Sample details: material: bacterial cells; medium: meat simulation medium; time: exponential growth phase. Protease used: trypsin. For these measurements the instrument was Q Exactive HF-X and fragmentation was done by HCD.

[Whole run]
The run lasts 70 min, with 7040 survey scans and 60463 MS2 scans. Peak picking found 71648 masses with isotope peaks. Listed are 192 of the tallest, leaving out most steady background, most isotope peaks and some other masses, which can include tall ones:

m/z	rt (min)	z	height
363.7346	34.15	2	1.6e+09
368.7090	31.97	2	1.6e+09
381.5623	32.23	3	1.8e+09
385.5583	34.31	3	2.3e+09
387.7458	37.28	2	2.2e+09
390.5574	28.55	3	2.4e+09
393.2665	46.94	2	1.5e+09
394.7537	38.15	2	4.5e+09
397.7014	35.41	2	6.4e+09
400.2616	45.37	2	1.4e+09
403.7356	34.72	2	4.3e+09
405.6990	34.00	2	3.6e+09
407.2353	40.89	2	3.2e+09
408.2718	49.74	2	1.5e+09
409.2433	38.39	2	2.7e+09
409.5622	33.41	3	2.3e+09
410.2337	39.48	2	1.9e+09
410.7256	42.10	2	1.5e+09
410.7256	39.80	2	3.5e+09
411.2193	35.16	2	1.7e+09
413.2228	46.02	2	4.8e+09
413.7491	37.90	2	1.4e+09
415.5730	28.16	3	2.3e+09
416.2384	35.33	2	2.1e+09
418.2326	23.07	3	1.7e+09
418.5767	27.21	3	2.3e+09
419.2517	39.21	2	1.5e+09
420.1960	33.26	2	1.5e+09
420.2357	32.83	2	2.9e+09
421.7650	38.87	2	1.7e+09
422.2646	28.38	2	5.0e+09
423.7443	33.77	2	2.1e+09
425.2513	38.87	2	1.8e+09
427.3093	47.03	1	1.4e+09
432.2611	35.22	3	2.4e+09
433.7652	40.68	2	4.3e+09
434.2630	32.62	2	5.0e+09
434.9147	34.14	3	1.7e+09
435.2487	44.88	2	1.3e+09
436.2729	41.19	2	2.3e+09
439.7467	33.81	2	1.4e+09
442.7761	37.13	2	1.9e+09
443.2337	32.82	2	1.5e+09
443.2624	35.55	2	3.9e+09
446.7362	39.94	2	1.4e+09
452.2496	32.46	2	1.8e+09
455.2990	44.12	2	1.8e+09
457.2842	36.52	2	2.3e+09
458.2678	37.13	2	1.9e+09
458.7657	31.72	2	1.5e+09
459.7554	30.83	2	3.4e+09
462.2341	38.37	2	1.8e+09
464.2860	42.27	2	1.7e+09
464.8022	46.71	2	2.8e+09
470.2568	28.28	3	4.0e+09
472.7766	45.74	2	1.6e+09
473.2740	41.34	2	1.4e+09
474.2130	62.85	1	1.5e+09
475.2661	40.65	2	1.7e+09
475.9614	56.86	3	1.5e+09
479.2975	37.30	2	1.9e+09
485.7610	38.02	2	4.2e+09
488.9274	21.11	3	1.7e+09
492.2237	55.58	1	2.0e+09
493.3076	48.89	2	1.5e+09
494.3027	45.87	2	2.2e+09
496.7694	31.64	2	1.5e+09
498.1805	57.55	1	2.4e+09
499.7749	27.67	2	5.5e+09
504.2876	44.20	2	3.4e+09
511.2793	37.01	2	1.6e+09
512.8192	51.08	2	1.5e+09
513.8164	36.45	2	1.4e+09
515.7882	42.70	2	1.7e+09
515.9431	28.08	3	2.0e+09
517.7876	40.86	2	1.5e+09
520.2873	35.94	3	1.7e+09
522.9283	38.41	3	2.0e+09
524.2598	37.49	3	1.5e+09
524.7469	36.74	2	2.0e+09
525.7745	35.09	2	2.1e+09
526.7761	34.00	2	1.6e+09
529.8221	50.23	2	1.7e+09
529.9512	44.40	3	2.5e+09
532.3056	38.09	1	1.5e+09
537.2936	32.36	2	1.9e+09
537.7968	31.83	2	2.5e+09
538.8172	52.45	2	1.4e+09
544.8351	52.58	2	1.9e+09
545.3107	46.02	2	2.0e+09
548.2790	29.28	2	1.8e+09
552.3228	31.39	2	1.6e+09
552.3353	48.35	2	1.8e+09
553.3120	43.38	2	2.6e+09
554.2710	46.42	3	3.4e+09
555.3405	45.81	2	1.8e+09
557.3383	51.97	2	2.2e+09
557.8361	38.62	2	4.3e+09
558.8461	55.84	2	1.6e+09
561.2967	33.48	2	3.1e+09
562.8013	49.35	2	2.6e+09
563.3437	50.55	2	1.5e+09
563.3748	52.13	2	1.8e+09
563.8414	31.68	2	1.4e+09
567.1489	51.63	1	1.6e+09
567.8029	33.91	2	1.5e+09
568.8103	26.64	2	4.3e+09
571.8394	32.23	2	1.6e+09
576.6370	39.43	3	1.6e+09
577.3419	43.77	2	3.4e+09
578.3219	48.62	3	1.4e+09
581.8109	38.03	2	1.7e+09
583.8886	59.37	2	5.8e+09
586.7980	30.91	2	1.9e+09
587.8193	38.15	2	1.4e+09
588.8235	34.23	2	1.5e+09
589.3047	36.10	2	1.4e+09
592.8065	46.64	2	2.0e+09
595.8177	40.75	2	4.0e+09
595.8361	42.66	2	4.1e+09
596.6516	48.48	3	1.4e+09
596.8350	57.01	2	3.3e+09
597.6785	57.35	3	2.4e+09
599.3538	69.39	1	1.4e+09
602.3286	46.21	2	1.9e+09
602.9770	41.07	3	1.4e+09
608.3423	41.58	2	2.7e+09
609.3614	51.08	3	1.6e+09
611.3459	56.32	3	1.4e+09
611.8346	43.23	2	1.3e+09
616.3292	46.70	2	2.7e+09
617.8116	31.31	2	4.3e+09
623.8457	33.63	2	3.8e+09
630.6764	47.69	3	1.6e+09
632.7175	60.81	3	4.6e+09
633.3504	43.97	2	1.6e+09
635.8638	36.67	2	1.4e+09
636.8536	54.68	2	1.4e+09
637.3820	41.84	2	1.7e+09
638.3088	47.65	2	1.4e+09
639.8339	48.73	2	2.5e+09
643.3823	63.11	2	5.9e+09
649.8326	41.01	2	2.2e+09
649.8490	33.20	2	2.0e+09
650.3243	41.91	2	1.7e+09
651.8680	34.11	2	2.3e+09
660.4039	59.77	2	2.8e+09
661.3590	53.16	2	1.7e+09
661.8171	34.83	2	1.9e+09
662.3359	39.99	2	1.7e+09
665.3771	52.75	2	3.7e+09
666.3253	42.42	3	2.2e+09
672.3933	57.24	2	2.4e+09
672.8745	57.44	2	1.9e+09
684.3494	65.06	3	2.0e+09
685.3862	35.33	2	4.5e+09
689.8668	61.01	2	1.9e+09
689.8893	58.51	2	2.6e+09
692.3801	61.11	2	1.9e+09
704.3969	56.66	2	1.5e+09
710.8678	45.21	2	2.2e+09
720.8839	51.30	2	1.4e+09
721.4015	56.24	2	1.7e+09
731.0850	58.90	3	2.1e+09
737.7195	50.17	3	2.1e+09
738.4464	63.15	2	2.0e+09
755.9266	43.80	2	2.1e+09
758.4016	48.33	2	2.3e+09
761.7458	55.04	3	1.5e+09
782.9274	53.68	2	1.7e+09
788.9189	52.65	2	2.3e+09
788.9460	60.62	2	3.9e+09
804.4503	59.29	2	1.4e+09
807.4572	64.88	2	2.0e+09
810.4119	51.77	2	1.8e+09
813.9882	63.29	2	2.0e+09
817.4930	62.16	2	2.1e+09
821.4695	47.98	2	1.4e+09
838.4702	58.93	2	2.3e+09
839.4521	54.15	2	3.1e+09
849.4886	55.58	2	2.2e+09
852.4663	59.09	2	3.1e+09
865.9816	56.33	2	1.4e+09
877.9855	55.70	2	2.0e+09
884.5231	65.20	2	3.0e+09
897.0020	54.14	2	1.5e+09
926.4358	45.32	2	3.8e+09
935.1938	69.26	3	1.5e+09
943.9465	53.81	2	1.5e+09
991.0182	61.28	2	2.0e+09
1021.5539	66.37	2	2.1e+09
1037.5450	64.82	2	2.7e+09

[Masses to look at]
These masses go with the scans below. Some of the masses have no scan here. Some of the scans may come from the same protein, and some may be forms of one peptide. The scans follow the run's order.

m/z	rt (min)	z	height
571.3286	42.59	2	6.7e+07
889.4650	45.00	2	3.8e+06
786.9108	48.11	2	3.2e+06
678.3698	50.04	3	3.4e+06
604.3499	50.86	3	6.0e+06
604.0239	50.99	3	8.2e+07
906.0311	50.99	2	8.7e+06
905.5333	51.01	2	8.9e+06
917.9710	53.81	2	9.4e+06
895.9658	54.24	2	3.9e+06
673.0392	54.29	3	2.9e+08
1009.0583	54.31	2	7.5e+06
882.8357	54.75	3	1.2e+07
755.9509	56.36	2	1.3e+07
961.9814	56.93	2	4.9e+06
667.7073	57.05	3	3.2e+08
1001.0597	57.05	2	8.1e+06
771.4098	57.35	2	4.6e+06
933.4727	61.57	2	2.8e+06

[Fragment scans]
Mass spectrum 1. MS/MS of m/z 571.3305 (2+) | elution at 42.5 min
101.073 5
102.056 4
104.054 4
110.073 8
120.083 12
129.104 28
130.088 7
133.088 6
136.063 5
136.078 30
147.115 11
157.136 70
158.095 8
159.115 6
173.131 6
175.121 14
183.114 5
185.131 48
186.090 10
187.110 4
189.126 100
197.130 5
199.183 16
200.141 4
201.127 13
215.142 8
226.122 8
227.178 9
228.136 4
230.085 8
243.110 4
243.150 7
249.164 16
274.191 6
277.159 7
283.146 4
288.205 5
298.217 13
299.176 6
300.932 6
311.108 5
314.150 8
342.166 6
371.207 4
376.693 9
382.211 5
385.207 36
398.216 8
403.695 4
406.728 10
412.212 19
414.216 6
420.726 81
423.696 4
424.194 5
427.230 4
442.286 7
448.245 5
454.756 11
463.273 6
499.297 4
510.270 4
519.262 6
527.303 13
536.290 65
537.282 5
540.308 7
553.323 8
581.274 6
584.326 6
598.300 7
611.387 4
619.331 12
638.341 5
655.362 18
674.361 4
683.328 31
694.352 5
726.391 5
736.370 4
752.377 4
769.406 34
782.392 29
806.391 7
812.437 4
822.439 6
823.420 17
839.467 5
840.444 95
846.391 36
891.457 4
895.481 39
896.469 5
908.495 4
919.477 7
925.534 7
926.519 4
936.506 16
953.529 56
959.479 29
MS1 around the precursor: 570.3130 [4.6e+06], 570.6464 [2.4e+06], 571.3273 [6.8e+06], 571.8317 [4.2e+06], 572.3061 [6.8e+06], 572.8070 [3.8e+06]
Identified fragments: 189.126: y2 +LG, 243.150: b2 +NK, 414.216: b4 +GN, 527.303: b5 +L, 584.326: b6 +G, 655.362: b7 +A, 769.406: b8 +N, 385.207: b8(2+), 840.444: b9 +A, 420.726: b9(2+), 953.529: b10 +I, 226.122: b2-17, 283.146: b3-17, 510.270: b5-17, 638.341: b7-17, 752.377: b8-17, 376.693: b8-17(2+), 822.439: b9-18, 823.420: b9-17, 412.212: b9-17(2+), 936.506: b10-17, 925.534: a10, 243.110: GAN internal, 298.217: AIL internal, 299.176: NAI internal, 314.150: GANA internal
Sequence: NKGNLGANAILG
Estimated confidence: 0.99

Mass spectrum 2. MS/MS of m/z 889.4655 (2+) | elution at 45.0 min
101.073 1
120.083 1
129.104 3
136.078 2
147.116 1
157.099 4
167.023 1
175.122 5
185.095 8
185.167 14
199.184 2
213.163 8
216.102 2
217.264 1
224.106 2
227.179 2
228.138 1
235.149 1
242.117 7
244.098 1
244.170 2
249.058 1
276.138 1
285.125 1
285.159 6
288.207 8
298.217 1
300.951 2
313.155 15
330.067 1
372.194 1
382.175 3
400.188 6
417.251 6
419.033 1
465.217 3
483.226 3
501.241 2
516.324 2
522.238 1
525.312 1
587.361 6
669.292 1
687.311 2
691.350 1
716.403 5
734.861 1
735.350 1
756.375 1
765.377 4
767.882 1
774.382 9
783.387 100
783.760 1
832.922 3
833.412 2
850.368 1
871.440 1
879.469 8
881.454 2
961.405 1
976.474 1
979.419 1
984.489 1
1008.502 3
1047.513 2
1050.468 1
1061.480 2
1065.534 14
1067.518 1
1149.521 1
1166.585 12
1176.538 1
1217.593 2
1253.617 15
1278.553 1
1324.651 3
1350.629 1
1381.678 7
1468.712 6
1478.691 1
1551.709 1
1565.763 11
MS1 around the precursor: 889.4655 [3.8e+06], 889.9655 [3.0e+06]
Identified fragments: 175.122: y1 +R, 288.207: y2 +L, 417.251: y3 +E, 516.324: y4 +V, 587.361: y5 +A, 716.403: y6 +E, 879.469: y7 +Y, 1065.534: y9 +GE, 1166.585: y10 +T, 1253.617: y11 +S, 1324.651: y12 +A, 1381.678: y13 +G, 1468.712: y14 +S, 734.861: y14(2+), 1565.763: y15 +P, 783.387: y15(2+), 832.922: y16(2+) +V, 213.163: b2 +IV, 525.312: b6, 774.382: y15-18(2+), 881.454: b10-18, 185.167: a2, 157.099: PS-28 internal, 185.095: PS internal, 216.102: SGA internal, 224.106: PSG-18 internal, 242.117: PSG internal, 313.155: PSGA internal, 400.188: PSGAS internal, 136.078: imm Y
Sequence: IVPSGASTGEYEAVELR
Estimated confidence: 0.99

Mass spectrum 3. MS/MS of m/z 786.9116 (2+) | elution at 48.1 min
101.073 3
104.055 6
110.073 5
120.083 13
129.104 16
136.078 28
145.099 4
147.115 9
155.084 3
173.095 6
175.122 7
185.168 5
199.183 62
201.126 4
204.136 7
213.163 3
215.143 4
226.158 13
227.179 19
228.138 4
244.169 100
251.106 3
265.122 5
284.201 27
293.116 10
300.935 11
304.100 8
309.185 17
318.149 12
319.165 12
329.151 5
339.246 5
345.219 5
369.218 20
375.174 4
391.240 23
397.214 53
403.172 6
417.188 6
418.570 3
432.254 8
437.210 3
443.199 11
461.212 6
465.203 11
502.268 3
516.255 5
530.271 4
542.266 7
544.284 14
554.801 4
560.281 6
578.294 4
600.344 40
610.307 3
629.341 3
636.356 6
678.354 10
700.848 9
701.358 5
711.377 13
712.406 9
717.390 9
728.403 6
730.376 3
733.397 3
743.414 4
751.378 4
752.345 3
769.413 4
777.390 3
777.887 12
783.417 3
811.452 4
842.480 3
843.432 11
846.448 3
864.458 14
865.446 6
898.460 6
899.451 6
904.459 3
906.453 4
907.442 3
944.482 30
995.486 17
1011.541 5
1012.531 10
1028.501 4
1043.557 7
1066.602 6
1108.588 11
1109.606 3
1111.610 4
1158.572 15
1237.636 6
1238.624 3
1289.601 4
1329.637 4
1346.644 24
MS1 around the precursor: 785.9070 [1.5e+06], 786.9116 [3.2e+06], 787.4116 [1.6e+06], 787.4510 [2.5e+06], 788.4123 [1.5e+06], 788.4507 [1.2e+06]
Identified fragments: 147.115: y1 +K, 319.165: y2 +D[+57.0215], 432.254: y3 +L, 600.344: y5 +PA, 728.403: y6 +Q, 843.432: y7 +D, 944.482: y8 +T, 1043.557: y9 +V, 1158.572: y10 +D, 1346.644: y12 +GM, 227.179: b2 +II, 284.201: b3 +G, 530.271: b5 +MD, 629.341: b6 +V, 129.104: y1-18, 711.377: y6-17, 1237.636: b12-17, 199.183: a2, 304.100: GMD internal, 403.172: GMDV internal, 417.188: IGMD internal, 101.073: imm Q, 104.055: imm M
Sequence: IIGMDVTDQPALD[+57.0215]K
Estimated confidence: 0.75

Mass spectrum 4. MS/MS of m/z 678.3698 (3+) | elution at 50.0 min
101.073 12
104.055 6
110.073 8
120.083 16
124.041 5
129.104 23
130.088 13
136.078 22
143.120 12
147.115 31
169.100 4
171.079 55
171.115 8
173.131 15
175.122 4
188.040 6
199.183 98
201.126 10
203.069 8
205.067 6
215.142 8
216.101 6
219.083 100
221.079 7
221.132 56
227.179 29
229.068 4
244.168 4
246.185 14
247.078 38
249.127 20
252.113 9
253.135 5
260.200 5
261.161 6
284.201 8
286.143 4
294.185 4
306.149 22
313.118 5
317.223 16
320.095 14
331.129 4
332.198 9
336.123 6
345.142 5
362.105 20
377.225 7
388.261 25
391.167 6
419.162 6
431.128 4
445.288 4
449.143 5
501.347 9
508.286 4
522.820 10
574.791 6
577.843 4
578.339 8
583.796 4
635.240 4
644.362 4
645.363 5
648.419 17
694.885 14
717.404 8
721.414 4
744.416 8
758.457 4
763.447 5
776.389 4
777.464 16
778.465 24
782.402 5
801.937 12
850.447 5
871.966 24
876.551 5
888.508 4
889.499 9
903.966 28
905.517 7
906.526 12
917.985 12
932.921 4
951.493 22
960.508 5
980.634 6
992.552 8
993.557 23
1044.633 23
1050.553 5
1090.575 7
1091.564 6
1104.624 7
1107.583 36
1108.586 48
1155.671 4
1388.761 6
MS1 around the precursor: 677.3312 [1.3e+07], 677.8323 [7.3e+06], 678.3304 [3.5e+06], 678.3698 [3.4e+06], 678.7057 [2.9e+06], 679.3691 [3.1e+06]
Identified fragments: 147.115: y1 +K, 260.200: y2 +I, 648.419: y5 +KLM[+15.9949], 763.447: y6 +D, 1044.633: y9 +PAL, 522.820: y9(2+), 644.362: y11(2+) +DQ, 1388.761: y12 +T, 694.885: y12(2+), 744.416: y13(2+) +V, 801.937: y14(2+) +D, 903.966: y16(2+) +GM[+15.9949], 960.508: y17(2+) +I, 227.179: b2 +II, 284.201: b3 +G, 129.104: y1-18, 130.088: y1-17, 980.634: y9-64, 1155.671: y10-17, 577.843: y10-18(2+), 578.339: y10-17(2+), 871.966: y16-64(2+), 951.493: y17-18(2+), 199.183: a2, 320.095: GM[+15.9949]D internal, 345.142: TDQ internal, 101.073: imm Q, 104.055: imm M
Sequence: IIGM[+15.9949]DVTDQPALDKLM[+15.9949]IK
Estimated confidence: 0.99
Probable second peptide in the scan: DMDSQEFIAAVK/2 at m/z 677.33, with 246.185: y2, 247.078: b2, 317.223: y3, 362.105: b3, 388.261: y4, 449.143: b4, 501.347: y5, 777.464: y7, 905.517: y8, 992.552: y9, 1107.583: y10

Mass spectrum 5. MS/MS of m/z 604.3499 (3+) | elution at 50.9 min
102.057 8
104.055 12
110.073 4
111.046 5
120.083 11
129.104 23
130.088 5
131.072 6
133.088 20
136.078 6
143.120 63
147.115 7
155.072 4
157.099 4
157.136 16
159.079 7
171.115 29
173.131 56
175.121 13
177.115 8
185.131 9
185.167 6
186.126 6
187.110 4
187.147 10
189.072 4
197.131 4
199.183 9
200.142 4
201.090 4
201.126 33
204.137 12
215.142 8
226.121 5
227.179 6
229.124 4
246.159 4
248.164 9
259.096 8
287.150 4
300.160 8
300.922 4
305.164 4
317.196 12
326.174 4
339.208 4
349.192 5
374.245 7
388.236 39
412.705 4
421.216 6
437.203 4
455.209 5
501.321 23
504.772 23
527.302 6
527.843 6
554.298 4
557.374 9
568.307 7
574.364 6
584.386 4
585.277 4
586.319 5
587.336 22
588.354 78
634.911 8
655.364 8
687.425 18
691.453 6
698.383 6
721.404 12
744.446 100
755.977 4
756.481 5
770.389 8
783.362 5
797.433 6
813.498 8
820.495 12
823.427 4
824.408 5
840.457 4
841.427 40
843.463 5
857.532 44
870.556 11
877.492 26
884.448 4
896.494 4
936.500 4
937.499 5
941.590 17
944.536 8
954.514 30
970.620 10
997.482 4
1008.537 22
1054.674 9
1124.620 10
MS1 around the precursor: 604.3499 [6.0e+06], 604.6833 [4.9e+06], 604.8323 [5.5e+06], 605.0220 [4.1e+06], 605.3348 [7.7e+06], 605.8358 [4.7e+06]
Identified fragments: 175.121: y1 +R, 246.159: y2 +A, 317.196: y3 +A, 388.236: y4 +A, 501.321: y5 +I, 588.354: y6 +S, 687.425: y7 +V, 744.446: y8 +G, 857.532: y9 +L, 970.620: y10 +I, 527.302: b5, 655.364: b7 +GA, 770.389: b8 +N[+0.9840], 841.427: b9 +A, 421.216: b9(2+), 954.514: b10 +I, 1124.620: b12 +LG, 226.121: b2-17, 824.408: b9-17, 412.705: b9-17(2+), 936.500: b10-18, 554.298: b12-17(2+), 300.160: N[+0.9840]AI internal
Sequence: NKGNLGAN[+0.9840]AILGVSIAAAR
Estimated confidence: 0.95

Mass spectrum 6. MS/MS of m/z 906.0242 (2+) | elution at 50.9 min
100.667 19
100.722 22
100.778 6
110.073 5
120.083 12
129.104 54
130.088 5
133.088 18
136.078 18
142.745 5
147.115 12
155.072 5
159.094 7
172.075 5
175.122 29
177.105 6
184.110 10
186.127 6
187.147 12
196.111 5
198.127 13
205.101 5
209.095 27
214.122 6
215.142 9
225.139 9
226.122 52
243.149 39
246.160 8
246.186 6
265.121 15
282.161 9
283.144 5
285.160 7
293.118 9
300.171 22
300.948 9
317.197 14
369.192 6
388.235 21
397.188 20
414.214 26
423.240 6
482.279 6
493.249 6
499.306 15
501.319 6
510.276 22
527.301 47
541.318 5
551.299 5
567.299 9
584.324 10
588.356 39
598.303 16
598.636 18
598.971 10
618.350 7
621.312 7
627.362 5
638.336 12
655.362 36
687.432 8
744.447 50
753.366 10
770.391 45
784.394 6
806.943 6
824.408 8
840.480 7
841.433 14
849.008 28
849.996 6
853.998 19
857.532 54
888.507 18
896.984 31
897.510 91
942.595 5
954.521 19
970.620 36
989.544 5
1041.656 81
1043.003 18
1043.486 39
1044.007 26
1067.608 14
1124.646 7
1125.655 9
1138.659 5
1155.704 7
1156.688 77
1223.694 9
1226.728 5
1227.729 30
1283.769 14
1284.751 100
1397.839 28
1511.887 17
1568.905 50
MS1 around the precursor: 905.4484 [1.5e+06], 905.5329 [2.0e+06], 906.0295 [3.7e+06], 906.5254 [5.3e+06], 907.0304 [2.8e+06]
The same neutral mass as scan 5, at another charge and at about the same time. The peaks in common include scan 5's y3, y4, y5, y6, y7, y8, y9 and y10.
Identified fragments: 175.122: y1 +R, 246.160: y2 +A, 317.197: y3 +A, 388.235: y4 +A, 501.319: y5 +I, 588.356: y6 +S, 687.432: y7 +V, 744.447: y8 +G, 857.532: y9 +L, 970.620: y10 +I, 1041.656: y11 +A, 1156.688: y12 +N[+0.9840], 1227.729: y13 +A, 1284.751: y14 +G, 1397.839: y15 +L, 1511.887: y16 +N, 1568.905: y17 +G, 849.008: y18(2+) +K, 243.149: b2 +NK, 300.171: b3 +G, 414.214: b4 +N, 527.301: b5 +L, 584.324: b6 +G, 655.362: b7 +A, 770.391: b8 +N[+0.9840], 841.433: b9 +A, 954.521: b10 +I, 1067.608: b11 +L, 1223.694: b13 +GV, 225.139: b2-18, 226.122: b2-17, 282.161: b3-18, 283.144: b3-17, 397.188: b4-17, 510.276: b5-17, 567.299: b6-17, 638.336: b7-17, 753.366: b8-17, 824.408: b9-17, 499.306: a5, 627.362: a7, 897.510: precursor-17(2+), 172.075: GN internal, 186.127: KG internal, 214.122: AAA internal, 285.160: GNL internal
Sequence: NKGNLGAN[+0.9840]AILGVSIAAAR
Estimated confidence: 0.99

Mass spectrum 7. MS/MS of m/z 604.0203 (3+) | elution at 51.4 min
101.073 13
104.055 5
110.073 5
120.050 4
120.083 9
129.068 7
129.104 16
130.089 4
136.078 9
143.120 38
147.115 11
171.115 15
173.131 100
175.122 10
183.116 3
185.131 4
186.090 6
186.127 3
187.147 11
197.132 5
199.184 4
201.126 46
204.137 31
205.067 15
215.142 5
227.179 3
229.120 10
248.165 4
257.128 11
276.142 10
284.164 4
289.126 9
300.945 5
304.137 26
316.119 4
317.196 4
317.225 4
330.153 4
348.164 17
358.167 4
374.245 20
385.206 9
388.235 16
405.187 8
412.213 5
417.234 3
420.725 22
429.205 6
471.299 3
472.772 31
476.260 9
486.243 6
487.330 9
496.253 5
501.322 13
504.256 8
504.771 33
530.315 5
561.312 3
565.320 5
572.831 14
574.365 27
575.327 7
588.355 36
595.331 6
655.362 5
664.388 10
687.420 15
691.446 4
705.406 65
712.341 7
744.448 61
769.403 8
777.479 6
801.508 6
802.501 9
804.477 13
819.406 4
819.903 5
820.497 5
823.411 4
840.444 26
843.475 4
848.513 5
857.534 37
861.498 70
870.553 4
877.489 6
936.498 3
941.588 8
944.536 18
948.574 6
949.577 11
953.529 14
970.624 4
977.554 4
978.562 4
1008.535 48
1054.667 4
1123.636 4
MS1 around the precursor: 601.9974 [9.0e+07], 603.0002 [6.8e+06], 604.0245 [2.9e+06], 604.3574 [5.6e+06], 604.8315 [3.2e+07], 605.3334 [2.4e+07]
Compared with scan 5, the neutral mass is about 0.99 Da lighter. Shared peaks include that scan's y3, y4, y5, y6, y7, y8, y9 and y10. Shifted by that mass, divided by the ion's charge: that scan's b8 to 769.403, b9 to 840.444, b9(2+) to 420.725, b10 to 953.529, b12 to 1123.636.
Identified fragments: 175.122: y1 +R, 317.196: y3 +AA, 388.235: y4 +A, 501.322: y5 +I, 588.355: y6 +S, 687.420: y7 +V, 744.448: y8 +G, 857.534: y9 +L, 970.624: y10 +I, 848.513: y18(2+), 655.362: b7, 769.403: b8 +N, 385.206: b8(2+), 840.444: b9 +A, 420.725: b9(2+), 953.529: b10 +I, 1123.636: b12 +LG, 823.411: b9-17, 412.213: b9-17(2+), 936.498: b10-17, 257.128: ANA internal
Sequence: NKGNLGANAILGVSIAAAR
Estimated confidence: 0.90
Probable second peptide in the scan: SIM[+15.9949]GVMSLGIGK/2 at m/z 604.83, with 147.115: y1, 201.126: b2, 204.137: y2, 317.225: y3, 348.164: b3, 374.245: y4, 405.187: b4, 487.330: y5, 504.256: b5, 574.365: y6, 705.406: y7, 804.477: y8, 861.498: y9, 1008.535: y10

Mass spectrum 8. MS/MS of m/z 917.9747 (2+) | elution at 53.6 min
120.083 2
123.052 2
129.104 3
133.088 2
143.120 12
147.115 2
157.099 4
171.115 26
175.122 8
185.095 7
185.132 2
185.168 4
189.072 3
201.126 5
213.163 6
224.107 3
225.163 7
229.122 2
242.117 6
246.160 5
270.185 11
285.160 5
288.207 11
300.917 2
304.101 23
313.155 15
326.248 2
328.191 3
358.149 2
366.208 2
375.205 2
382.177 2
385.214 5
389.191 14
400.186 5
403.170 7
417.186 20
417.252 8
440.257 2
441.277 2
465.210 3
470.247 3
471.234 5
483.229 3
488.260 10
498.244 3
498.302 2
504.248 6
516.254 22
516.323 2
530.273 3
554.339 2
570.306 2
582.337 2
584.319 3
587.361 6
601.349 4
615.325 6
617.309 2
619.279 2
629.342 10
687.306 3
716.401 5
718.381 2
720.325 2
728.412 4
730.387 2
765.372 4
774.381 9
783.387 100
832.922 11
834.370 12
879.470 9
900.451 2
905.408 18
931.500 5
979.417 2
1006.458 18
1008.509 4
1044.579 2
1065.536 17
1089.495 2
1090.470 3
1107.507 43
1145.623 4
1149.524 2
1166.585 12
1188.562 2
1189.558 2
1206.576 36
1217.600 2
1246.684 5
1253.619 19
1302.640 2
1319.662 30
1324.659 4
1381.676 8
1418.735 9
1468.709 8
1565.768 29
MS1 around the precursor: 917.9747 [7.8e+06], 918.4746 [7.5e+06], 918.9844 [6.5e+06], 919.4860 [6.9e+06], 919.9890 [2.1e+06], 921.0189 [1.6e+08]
Compared with scan 2, this peptide measures about 57.02 Da heavier. The peaks in common include that scan's y10, y11, y12, y13, y14, y15, y15(2+) and y16(2+). Moved by the same mass: scan 2's b2 to 270.185 (b3 here), b6 to 582.337 (b7 here).
Identified fragments: 175.122: y1 +R, 288.207: y2 +L, 417.252: y3 +E, 516.323: y4 +V, 587.361: y5 +A, 716.401: y6 +E, 879.470: y7 +Y, 1008.509: y8 +E, 1065.536: y9 +G, 1166.585: y10 +T, 1253.619: y11 +S, 1324.659: y12 +A, 1381.676: y13 +G, 1468.709: y14 +S, 1565.768: y15 +P, 783.387: y15(2+), 832.922: y16(2+) +V, 171.115: b2 +GI, 270.185: b3 +V, 582.337: b7, 774.381: y15-18(2+), 143.120: a2, 554.339: a7, 157.099: PS-28 internal, 185.095: PS internal, 185.168: IV-28 internal, 201.126: VE-28 internal, 213.163: IV internal, 224.107: PSG-18 internal, 229.122: VE internal, 242.117: PSG internal, 313.155: PSGA internal, 400.186: PSGAS internal
Sequence: GIVPSGASTGEYEAVELR
Estimated confidence: 0.99
Probable second peptide in the scan: GMDIVIVTTANTDEEAR/2 at m/z 917.96, with 189.072: b2, 246.160: y2, 304.101: b3, 375.205: y3, 417.186: b4, 504.248: y4, 516.254: b5, 619.279: y5, 629.342: b6, 720.325: y6, 728.412: b7, 834.370: y7, 905.408: y8, 1006.458: y9, 1107.507: y10, 1206.576: y11, 1319.662: y12, 1418.735: y13

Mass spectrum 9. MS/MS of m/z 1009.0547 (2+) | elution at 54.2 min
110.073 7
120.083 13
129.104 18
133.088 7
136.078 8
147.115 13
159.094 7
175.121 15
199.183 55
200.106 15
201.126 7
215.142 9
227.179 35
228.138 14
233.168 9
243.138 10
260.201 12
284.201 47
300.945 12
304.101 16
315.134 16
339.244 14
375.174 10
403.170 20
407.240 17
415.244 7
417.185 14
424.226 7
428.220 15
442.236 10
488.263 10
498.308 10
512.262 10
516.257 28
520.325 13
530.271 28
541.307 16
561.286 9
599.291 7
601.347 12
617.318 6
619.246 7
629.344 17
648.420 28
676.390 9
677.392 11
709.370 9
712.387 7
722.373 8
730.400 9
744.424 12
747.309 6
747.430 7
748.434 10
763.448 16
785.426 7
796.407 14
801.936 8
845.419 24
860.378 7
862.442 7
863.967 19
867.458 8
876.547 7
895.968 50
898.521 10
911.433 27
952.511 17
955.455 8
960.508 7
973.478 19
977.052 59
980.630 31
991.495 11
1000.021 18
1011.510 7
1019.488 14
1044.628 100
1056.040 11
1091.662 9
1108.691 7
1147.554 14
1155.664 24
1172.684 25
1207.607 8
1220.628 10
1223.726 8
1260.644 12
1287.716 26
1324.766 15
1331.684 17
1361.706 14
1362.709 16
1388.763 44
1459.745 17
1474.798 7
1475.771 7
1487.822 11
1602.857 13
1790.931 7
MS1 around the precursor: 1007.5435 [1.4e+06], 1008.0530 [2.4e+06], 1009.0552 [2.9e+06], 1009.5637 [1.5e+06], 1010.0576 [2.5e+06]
Against scan 4, the neutral mass is about 15.99 Da lighter. The peaks in common include that scan's y1, y2, y5, y6, y9, y12, y13(2+) and y14(2+). Shifted by that mass, divided by the ion's charge: that scan's y16(2+) to 895.968, y17(2+) to 952.511.
Identified fragments: 147.115: y1 +K, 260.201: y2 +I, 407.240: y3 +M[+15.9949], 520.325: y4 +L, 648.420: y5 +K, 763.448: y6 +D, 1044.628: y9 +PAL, 1172.684: y10 +Q, 1287.716: y11 +D, 1388.763: y12 +T, 1487.822: y13 +V, 744.424: y13(2+), 1602.857: y14 +D, 801.936: y14(2+), 867.458: y15(2+) +M, 1790.931: y16 +G, 895.968: y16(2+), 952.511: y17(2+) +I, 227.179: b2 +II, 284.201: b3 +G, 415.244: b4 +M, 530.271: b5 +D, 629.344: b6 +V, 845.419: b8 +TD, 973.478: b9 +Q, 129.104: y1-18, 980.630: y9-64, 1108.691: y10-64, 1155.664: y10-17, 1223.726: y11-64, 1324.766: y12-64, 863.967: y16-64(2+), 512.262: b5-18, 712.387: b7-18, 199.183: a2, 601.347: a6, 977.052: precursor-64(2+), 201.126: VT internal, 304.101: GMD internal, 403.170: GMDV internal, 417.185: IGMD internal
Sequence: IIGMDVTDQPALDKLM[+15.9949]IK
Estimated confidence: 0.99

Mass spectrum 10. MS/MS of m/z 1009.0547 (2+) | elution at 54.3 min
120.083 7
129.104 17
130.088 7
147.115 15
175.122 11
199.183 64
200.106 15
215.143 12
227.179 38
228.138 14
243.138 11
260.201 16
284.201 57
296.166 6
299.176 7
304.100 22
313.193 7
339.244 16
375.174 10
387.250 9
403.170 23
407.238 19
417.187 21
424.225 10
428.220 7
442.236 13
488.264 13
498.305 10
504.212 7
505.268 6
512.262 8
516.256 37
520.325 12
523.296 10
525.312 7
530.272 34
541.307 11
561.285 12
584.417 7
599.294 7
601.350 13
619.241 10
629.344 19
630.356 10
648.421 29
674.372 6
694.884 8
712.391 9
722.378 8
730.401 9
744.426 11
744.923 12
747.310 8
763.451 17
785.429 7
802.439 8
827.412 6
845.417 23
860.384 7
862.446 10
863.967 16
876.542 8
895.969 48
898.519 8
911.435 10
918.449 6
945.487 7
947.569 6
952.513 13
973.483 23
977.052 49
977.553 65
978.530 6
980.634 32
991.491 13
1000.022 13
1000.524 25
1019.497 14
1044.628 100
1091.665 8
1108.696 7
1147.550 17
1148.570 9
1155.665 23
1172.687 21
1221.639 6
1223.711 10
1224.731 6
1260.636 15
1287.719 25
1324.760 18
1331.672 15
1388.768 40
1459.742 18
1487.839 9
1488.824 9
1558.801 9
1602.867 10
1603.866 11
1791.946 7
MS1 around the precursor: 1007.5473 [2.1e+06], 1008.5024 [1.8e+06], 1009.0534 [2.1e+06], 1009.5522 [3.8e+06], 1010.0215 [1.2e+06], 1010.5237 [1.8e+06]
Same precursor as scan 9 and at about the same time. Recurring here: that scan's y10, y11, y12, y13, y13(2+), y14, y16(2+) and y17(2+).
Identified fragments: 147.115: y1 +K, 260.201: y2 +I, 407.238: y3 +M[+15.9949], 520.325: y4 +L, 648.421: y5 +K, 763.451: y6 +D, 876.542: y7 +L, 947.569: y8 +A, 1044.628: y9 +P, 1172.687: y10 +Q, 1287.719: y11 +D, 1388.768: y12 +T, 694.884: y12(2+), 1487.839: y13 +V, 744.426: y13(2+), 1602.867: y14 +D, 895.969: y16(2+) +GM, 952.513: y17(2+) +I, 227.179: b2 +II, 284.201: b3 +G, 530.272: b5 +MD, 629.344: b6 +V, 845.417: b8 +TD, 973.483: b9 +Q, 129.104: y1-18, 130.088: y1-17, 980.634: y9-64, 1108.696: y10-64, 1155.665: y10-17, 1223.711: y11-64, 1324.760: y12-64, 863.967: y16-64(2+), 512.262: b5-18, 827.412: b8-18, 199.183: a2, 601.350: a6, 945.487: a9, 977.052: precursor-64(2+), 304.100: GMD internal, 403.170: GMDV internal, 417.187: IGMD internal, 525.312: PALDK internal, 744.923: y13(2+)+i, 977.553: precursor-64(2+)+i, 1603.866: y14+i
Sequence: IIGMDVTDQPALDKLM[+15.9949]IK
Estimated confidence: 0.99

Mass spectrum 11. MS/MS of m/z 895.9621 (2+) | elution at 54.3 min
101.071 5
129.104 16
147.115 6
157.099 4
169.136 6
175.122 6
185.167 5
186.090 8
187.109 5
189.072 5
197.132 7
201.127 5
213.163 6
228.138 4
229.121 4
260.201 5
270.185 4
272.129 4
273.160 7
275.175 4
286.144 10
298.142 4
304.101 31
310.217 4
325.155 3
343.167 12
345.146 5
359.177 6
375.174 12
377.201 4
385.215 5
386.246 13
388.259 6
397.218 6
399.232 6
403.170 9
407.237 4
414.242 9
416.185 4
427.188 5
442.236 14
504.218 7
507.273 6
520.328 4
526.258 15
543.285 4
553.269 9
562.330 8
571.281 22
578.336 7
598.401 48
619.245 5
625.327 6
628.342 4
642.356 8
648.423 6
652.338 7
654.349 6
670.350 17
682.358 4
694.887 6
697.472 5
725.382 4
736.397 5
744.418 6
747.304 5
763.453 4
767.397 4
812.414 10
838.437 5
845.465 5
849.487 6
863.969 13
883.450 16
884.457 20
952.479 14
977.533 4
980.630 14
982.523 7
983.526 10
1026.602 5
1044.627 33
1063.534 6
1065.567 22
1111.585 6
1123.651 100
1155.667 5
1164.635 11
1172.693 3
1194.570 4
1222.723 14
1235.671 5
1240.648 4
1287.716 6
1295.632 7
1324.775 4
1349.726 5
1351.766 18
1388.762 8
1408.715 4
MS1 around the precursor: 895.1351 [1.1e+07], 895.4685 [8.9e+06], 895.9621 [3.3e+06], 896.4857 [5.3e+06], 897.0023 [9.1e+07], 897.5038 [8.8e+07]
Against scan 9, the neutral mass is about 226.19 Da lighter. The peaks in common include that scan's y4, y5, y6, y9, y10, y11, y12 and y13(2+). Moved by the same mass: that scan's b8 to 619.245 (b6 here), b9 to 747.304 (b7 here).
Identified fragments: 147.115: y1 +K, 260.201: y2 +I, 407.237: y3 +M[+15.9949], 520.328: y4 +L, 648.423: y5 +K, 763.453: y6 +D, 1044.627: y9 +PAL, 1172.693: y10 +Q, 1287.716: y11 +D, 1388.762: y12 +T, 694.887: y12(2+), 744.418: y13(2+) +V, 189.072: b2 +GM, 304.101: b3 +D, 403.170: b4 +V, 504.218: b5 +T, 619.245: b6 +D, 747.304: b7 +Q, 129.104: y1-18, 980.630: y9-64, 1155.667: y10-17, 578.336: y10-17(2+), 1324.775: y12-64, 375.174: a4, 863.969: precursor-64(2+), 101.071: imm Q
Sequence: GMDVTDQPALDKLM[+15.9949]IK
Estimated confidence: 0.90

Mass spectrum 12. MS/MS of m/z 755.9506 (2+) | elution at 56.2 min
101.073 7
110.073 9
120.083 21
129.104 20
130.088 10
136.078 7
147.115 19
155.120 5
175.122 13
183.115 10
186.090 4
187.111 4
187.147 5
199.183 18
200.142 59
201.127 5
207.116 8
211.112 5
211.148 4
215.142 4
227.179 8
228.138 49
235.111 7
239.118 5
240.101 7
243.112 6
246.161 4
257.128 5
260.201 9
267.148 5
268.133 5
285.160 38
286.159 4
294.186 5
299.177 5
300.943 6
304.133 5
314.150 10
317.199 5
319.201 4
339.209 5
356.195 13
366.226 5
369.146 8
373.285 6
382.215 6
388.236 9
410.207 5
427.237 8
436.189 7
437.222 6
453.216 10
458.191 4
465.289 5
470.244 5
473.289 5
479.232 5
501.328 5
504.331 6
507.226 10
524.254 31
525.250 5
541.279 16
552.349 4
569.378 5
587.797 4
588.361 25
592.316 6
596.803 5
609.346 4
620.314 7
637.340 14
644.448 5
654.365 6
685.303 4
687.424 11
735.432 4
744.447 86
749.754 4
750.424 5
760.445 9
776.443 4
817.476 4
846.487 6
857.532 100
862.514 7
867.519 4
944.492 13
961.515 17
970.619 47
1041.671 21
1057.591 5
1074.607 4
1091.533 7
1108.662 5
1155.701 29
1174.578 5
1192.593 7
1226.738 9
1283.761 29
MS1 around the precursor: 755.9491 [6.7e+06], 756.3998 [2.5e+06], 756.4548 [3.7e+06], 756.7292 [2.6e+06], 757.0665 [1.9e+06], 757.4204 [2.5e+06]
Against scan 7, this peptide measures about 299.15 Da lighter. The peaks in common include that scan's y1, y3, y4, y6, y7, y8, y9 and y10. Moved by the same mass: scan 7's b8 to 470.244 (b5 here), b9 to 541.279 (b6 here), b10 to 654.365 (b7 here).
Identified fragments: 175.122: y1 +R, 246.161: y2 +A, 317.199: y3 +A, 388.236: y4 +A, 588.361: y6 +SI, 687.424: y7 +V, 744.447: y8 +G, 857.532: y9 +L, 970.619: y10 +I, 1155.701: y12 +NA, 1226.738: y13 +A, 1283.761: y14 +G, 228.138: b2 +NL, 285.160: b3 +G, 356.195: b4 +A, 470.244: b5 +N, 541.279: b6 +A, 654.365: b7 +I, 211.112: b2-17, 267.148: b3-18, 268.133: b3-17, 453.216: b5-17, 524.254: b6-17, 637.340: b7-17, 750.424: b8-17, 200.142: a2, 183.115: SI-18 internal, 186.090: AN internal, 187.111: VS internal, 199.183: IL-28 internal, 201.127: SI internal, 227.179: IL internal, 243.112: GAN internal, 257.128: ANA internal, 299.177: NAI internal, 314.150: GANA internal
Sequence: NLGANAILGVSIAAAR
Estimated confidence: 0.99

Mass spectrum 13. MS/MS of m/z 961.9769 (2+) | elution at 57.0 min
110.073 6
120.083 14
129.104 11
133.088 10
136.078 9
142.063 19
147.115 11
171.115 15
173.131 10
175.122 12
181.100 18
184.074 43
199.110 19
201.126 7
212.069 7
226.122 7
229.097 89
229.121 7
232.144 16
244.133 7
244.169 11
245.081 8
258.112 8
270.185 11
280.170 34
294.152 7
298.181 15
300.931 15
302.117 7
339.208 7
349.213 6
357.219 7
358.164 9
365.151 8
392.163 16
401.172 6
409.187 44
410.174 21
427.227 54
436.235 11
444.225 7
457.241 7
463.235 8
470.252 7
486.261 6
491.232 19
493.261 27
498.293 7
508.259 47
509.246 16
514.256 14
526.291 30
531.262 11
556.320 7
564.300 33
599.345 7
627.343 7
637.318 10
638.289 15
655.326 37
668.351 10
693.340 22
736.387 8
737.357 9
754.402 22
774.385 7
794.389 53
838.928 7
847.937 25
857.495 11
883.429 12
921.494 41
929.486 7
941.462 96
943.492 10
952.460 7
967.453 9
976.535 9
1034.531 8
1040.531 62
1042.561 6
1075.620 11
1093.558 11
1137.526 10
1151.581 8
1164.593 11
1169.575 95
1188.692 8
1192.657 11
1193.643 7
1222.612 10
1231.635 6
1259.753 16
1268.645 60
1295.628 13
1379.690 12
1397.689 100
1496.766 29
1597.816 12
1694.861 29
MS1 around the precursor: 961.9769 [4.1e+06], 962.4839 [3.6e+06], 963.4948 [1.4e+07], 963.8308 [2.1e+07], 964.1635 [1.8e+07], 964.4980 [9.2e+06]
Identified fragments: 175.122: y1 +R, 232.144: y2 +G, 436.235: y4 +GF, 493.261: y5 +G, 564.300: y6 +A, 693.340: y7 +E, 794.389: y8 +T, 941.462: y9 +F, 1040.531: y10 +V, 1169.575: y11 +E, 1268.645: y12 +V, 1397.689: y13 +E, 1496.766: y14 +V, 1597.816: y15 +T, 1694.861: y16 +P, 847.937: y16(2+), 229.097: b2 +[+57.0215]-GN, 883.429: b8, 1379.690: y13-18, 838.928: y16-18(2+), 212.069: b2-17, 409.187: b4-18, 410.174: b4-17, 508.259: b5-18, 509.246: b5-17, 638.289: b6-17, 737.357: b7-17, 171.115: PT-28 internal, 173.131: TV-28 internal, 181.100: PT-18 internal, 199.110: PT internal, 201.126: TV internal, 229.121: VE internal, 258.112: EAG internal, 280.170: PTV-18 internal, 298.181: PTV internal, 358.164: EVE internal, 427.227: PTVE internal, 120.083: imm F
Sequence: [+57.0215]-GNPTVEVEVFTEAGGFGR
Estimated confidence: 0.55

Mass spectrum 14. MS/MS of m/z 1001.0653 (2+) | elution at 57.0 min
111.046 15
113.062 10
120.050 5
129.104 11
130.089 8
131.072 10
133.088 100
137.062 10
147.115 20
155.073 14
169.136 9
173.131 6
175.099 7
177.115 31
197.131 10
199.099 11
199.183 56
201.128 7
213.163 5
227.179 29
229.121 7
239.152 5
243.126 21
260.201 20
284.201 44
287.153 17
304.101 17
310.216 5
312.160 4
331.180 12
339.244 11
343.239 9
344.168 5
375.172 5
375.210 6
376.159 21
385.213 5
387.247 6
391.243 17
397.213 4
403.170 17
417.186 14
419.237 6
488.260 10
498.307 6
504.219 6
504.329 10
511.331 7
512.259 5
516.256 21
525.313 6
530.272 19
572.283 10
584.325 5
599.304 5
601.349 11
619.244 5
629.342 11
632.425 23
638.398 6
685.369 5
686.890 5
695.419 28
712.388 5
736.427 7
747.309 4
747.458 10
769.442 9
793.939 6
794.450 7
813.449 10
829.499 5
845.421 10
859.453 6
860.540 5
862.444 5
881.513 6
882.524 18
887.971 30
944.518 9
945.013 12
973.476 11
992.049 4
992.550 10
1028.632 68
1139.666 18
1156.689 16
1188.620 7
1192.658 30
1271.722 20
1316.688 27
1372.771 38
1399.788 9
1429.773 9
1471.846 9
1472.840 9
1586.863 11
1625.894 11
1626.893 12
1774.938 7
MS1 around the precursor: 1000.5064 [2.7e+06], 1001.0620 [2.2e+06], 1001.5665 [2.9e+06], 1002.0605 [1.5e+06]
Against scan 9, the neutral mass is about 15.98 Da lighter. The peaks in common include that scan's b2, b3, b5, b6, b8, b9, y1 and y2. Shifted by that mass: that scan's y6 to 747.458, y9 to 1028.632, y10 to 1156.689, y11 to 1271.722, y12 to 1372.771.
Identified fragments: 147.115: y1 +K, 260.201: y2 +I, 391.243: y3 +M, 504.329: y4 +L, 632.425: y5 +K, 747.458: y6 +D, 860.540: y7 +L, 1028.632: y9 +PA, 1156.689: y10 +Q, 1271.722: y11 +D, 1372.771: y12 +T, 686.890: y12(2+), 1471.846: y13 +V, 736.427: y13(2+), 1586.863: y14 +D, 793.939: y14(2+), 859.453: y15(2+) +M, 1774.938: y16 +G, 887.971: y16(2+), 944.518: y17(2+) +I, 227.179: b2 +II, 284.201: b3 +G, 530.272: b5 +MD, 629.342: b6 +V, 845.421: b8 +TD, 973.476: b9 +Q, 129.104: y1-18, 130.089: y1-17, 1139.666: y10-17, 512.259: b5-18, 199.183: a2, 601.349: a6, 992.049: precursor-18(2+), 992.550: precursor-17(2+), 173.131: VT-28 internal, 201.128: VT internal, 229.121: LD internal, 304.101: GMD internal, 397.213: PALD internal, 403.170: GMDV internal, 417.186: IGMD internal, 488.260: DKLM internal, 525.313: PALDK internal, 638.398: PALDKL internal, 945.013: y17(2+)+i, 1472.840: y13+i
Sequence: IIGMDVTDQPALDKLMIK
Estimated confidence: 0.90

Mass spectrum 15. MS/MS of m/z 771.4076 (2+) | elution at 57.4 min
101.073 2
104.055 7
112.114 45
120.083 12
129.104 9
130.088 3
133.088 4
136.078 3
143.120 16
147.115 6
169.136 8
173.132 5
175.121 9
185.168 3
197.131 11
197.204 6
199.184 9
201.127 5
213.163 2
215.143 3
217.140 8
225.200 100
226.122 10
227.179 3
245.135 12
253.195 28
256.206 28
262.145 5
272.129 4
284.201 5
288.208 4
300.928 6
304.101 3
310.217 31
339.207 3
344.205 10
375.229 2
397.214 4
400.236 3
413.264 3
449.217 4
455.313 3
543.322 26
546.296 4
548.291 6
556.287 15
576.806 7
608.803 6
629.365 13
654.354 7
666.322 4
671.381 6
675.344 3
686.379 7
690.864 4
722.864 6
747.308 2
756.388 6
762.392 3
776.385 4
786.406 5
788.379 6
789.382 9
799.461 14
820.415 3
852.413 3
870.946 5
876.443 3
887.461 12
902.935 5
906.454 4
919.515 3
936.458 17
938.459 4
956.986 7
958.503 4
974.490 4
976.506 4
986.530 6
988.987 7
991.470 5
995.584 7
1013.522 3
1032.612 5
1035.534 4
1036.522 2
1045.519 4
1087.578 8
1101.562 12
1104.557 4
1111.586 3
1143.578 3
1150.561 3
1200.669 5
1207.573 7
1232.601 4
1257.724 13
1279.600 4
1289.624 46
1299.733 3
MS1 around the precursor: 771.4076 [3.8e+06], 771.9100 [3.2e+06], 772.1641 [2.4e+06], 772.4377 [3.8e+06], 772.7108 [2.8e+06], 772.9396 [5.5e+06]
Identified fragments: 147.115: y1 +K, 262.145: y2 +D, 375.229: y3 +L, 543.322: y5 +PA, 671.381: y6 +Q, 786.406: y7 +D, 887.461: y8 +T, 986.530: y9 +V, 1101.562: y10 +D, 1232.601: y11 +M, 1289.624: y12 +G, 253.195: b2 +[+26.0157]-II, 310.217: b3 +G, 556.287: b5 +MD, 129.104: y1-18, 130.088: y1-17, 654.354: y6-17, 1150.561: b11-17, 112.114: a1, 225.200: a2, 173.132: VT-28 internal, 201.127: VT internal, 226.122: QP internal, 304.101: GMD internal, 397.214: PALD internal, 101.073: imm Q, 104.055: imm M
Sequence: [+26.0157]-IIGMDVTDQPALDK
Estimated confidence: 0.85

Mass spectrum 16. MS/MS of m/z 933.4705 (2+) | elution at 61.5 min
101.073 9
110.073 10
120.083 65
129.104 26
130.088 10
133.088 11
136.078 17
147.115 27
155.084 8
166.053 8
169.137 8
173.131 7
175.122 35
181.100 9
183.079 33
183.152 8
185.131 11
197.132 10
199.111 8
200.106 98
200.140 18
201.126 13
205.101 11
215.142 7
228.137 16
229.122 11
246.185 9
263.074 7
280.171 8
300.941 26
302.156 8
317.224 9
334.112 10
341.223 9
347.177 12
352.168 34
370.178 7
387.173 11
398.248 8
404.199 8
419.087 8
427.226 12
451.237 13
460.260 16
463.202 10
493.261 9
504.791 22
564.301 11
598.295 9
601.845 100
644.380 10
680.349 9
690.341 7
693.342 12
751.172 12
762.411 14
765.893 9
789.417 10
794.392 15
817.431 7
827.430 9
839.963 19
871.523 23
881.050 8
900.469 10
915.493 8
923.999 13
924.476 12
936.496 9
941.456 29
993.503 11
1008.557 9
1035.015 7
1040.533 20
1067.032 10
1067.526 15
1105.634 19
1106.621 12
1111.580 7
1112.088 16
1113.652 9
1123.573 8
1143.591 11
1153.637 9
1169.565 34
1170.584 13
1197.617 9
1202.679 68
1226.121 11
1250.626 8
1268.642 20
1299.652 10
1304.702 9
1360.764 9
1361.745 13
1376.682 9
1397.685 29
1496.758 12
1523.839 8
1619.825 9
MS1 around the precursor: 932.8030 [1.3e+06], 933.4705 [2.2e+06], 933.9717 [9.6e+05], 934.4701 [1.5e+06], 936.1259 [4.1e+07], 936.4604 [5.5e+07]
Identified fragments: 175.122: y1 +R, 493.261: y5, 564.301: y6 +A, 693.342: y7 +E, 794.392: y8 +T, 941.456: y9 +F, 1040.533: y10 +V, 1169.565: y11 +E, 1268.642: y12 +V, 1397.685: y13 +E, 1496.758: y14 +V, 370.178: b4, 598.295: b6 +VE, 1250.626: y12-18, 690.341: y13-18(2+), 352.168: b4-18, 451.237: b5-18, 924.476: precursor-18(2+), 427.226: PTVE internal, 120.083: imm F
Sequence: GNPTVEVEVFTEAGGFGR
Estimated confidence: 0.99

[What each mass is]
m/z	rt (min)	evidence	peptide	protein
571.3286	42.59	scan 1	NKGNLGANAILG	eno
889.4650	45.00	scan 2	IVPSGASTGEYEAVELR	eno
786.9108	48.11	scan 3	IIGMDVTDQPALD[+57.0215]K (uncertain)	eno, if the peptide is right
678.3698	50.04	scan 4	IIGM[+15.9949]DVTDQPALDKLM[+15.9949]IK	eno
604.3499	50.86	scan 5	NKGNLGAN[+0.9840]AILGVSIAAAR	eno
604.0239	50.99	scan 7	NKGNLGANAILGVSIAAAR	eno
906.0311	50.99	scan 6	NKGNLGAN[+0.9840]AILGVSIAAAR	eno
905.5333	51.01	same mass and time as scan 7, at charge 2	NKGNLGANAILGVSIAAAR	eno
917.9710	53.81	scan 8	GIVPSGASTGEYEAVELR	eno
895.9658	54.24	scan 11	GMDVTDQPALDKLM[+15.9949]IK	eno
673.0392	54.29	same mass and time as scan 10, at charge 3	IIGMDVTDQPALDKLM[+15.9949]IK	eno
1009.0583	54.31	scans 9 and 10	IIGMDVTDQPALDKLM[+15.9949]IK	eno
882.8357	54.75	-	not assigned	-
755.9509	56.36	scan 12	NLGANAILGVSIAAAR	eno
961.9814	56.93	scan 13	[+57.0215]-GNPTVEVEVFTEAGGFGR (uncertain)	eno, if the peptide is right
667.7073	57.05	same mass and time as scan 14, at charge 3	IIGMDVTDQPALDKLMIK	eno
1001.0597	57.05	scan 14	IIGMDVTDQPALDKLMIK	eno
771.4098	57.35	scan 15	[+26.0157]-IIGMDVTDQPALDK	eno
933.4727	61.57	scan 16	GNPTVEVEVFTEAGGFGR	eno

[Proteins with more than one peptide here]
- Scans 1, 2, 4, 5, 6, 7, 8, 9, 10, 11, 12, 14, 15 and 16: 9 peptides of Enolase (eno, A0A1D2K5L8). These scans cover residues 17-52, 79-96 and 102-120 of its 431 residues. Scans 3 and 13 may belong here too.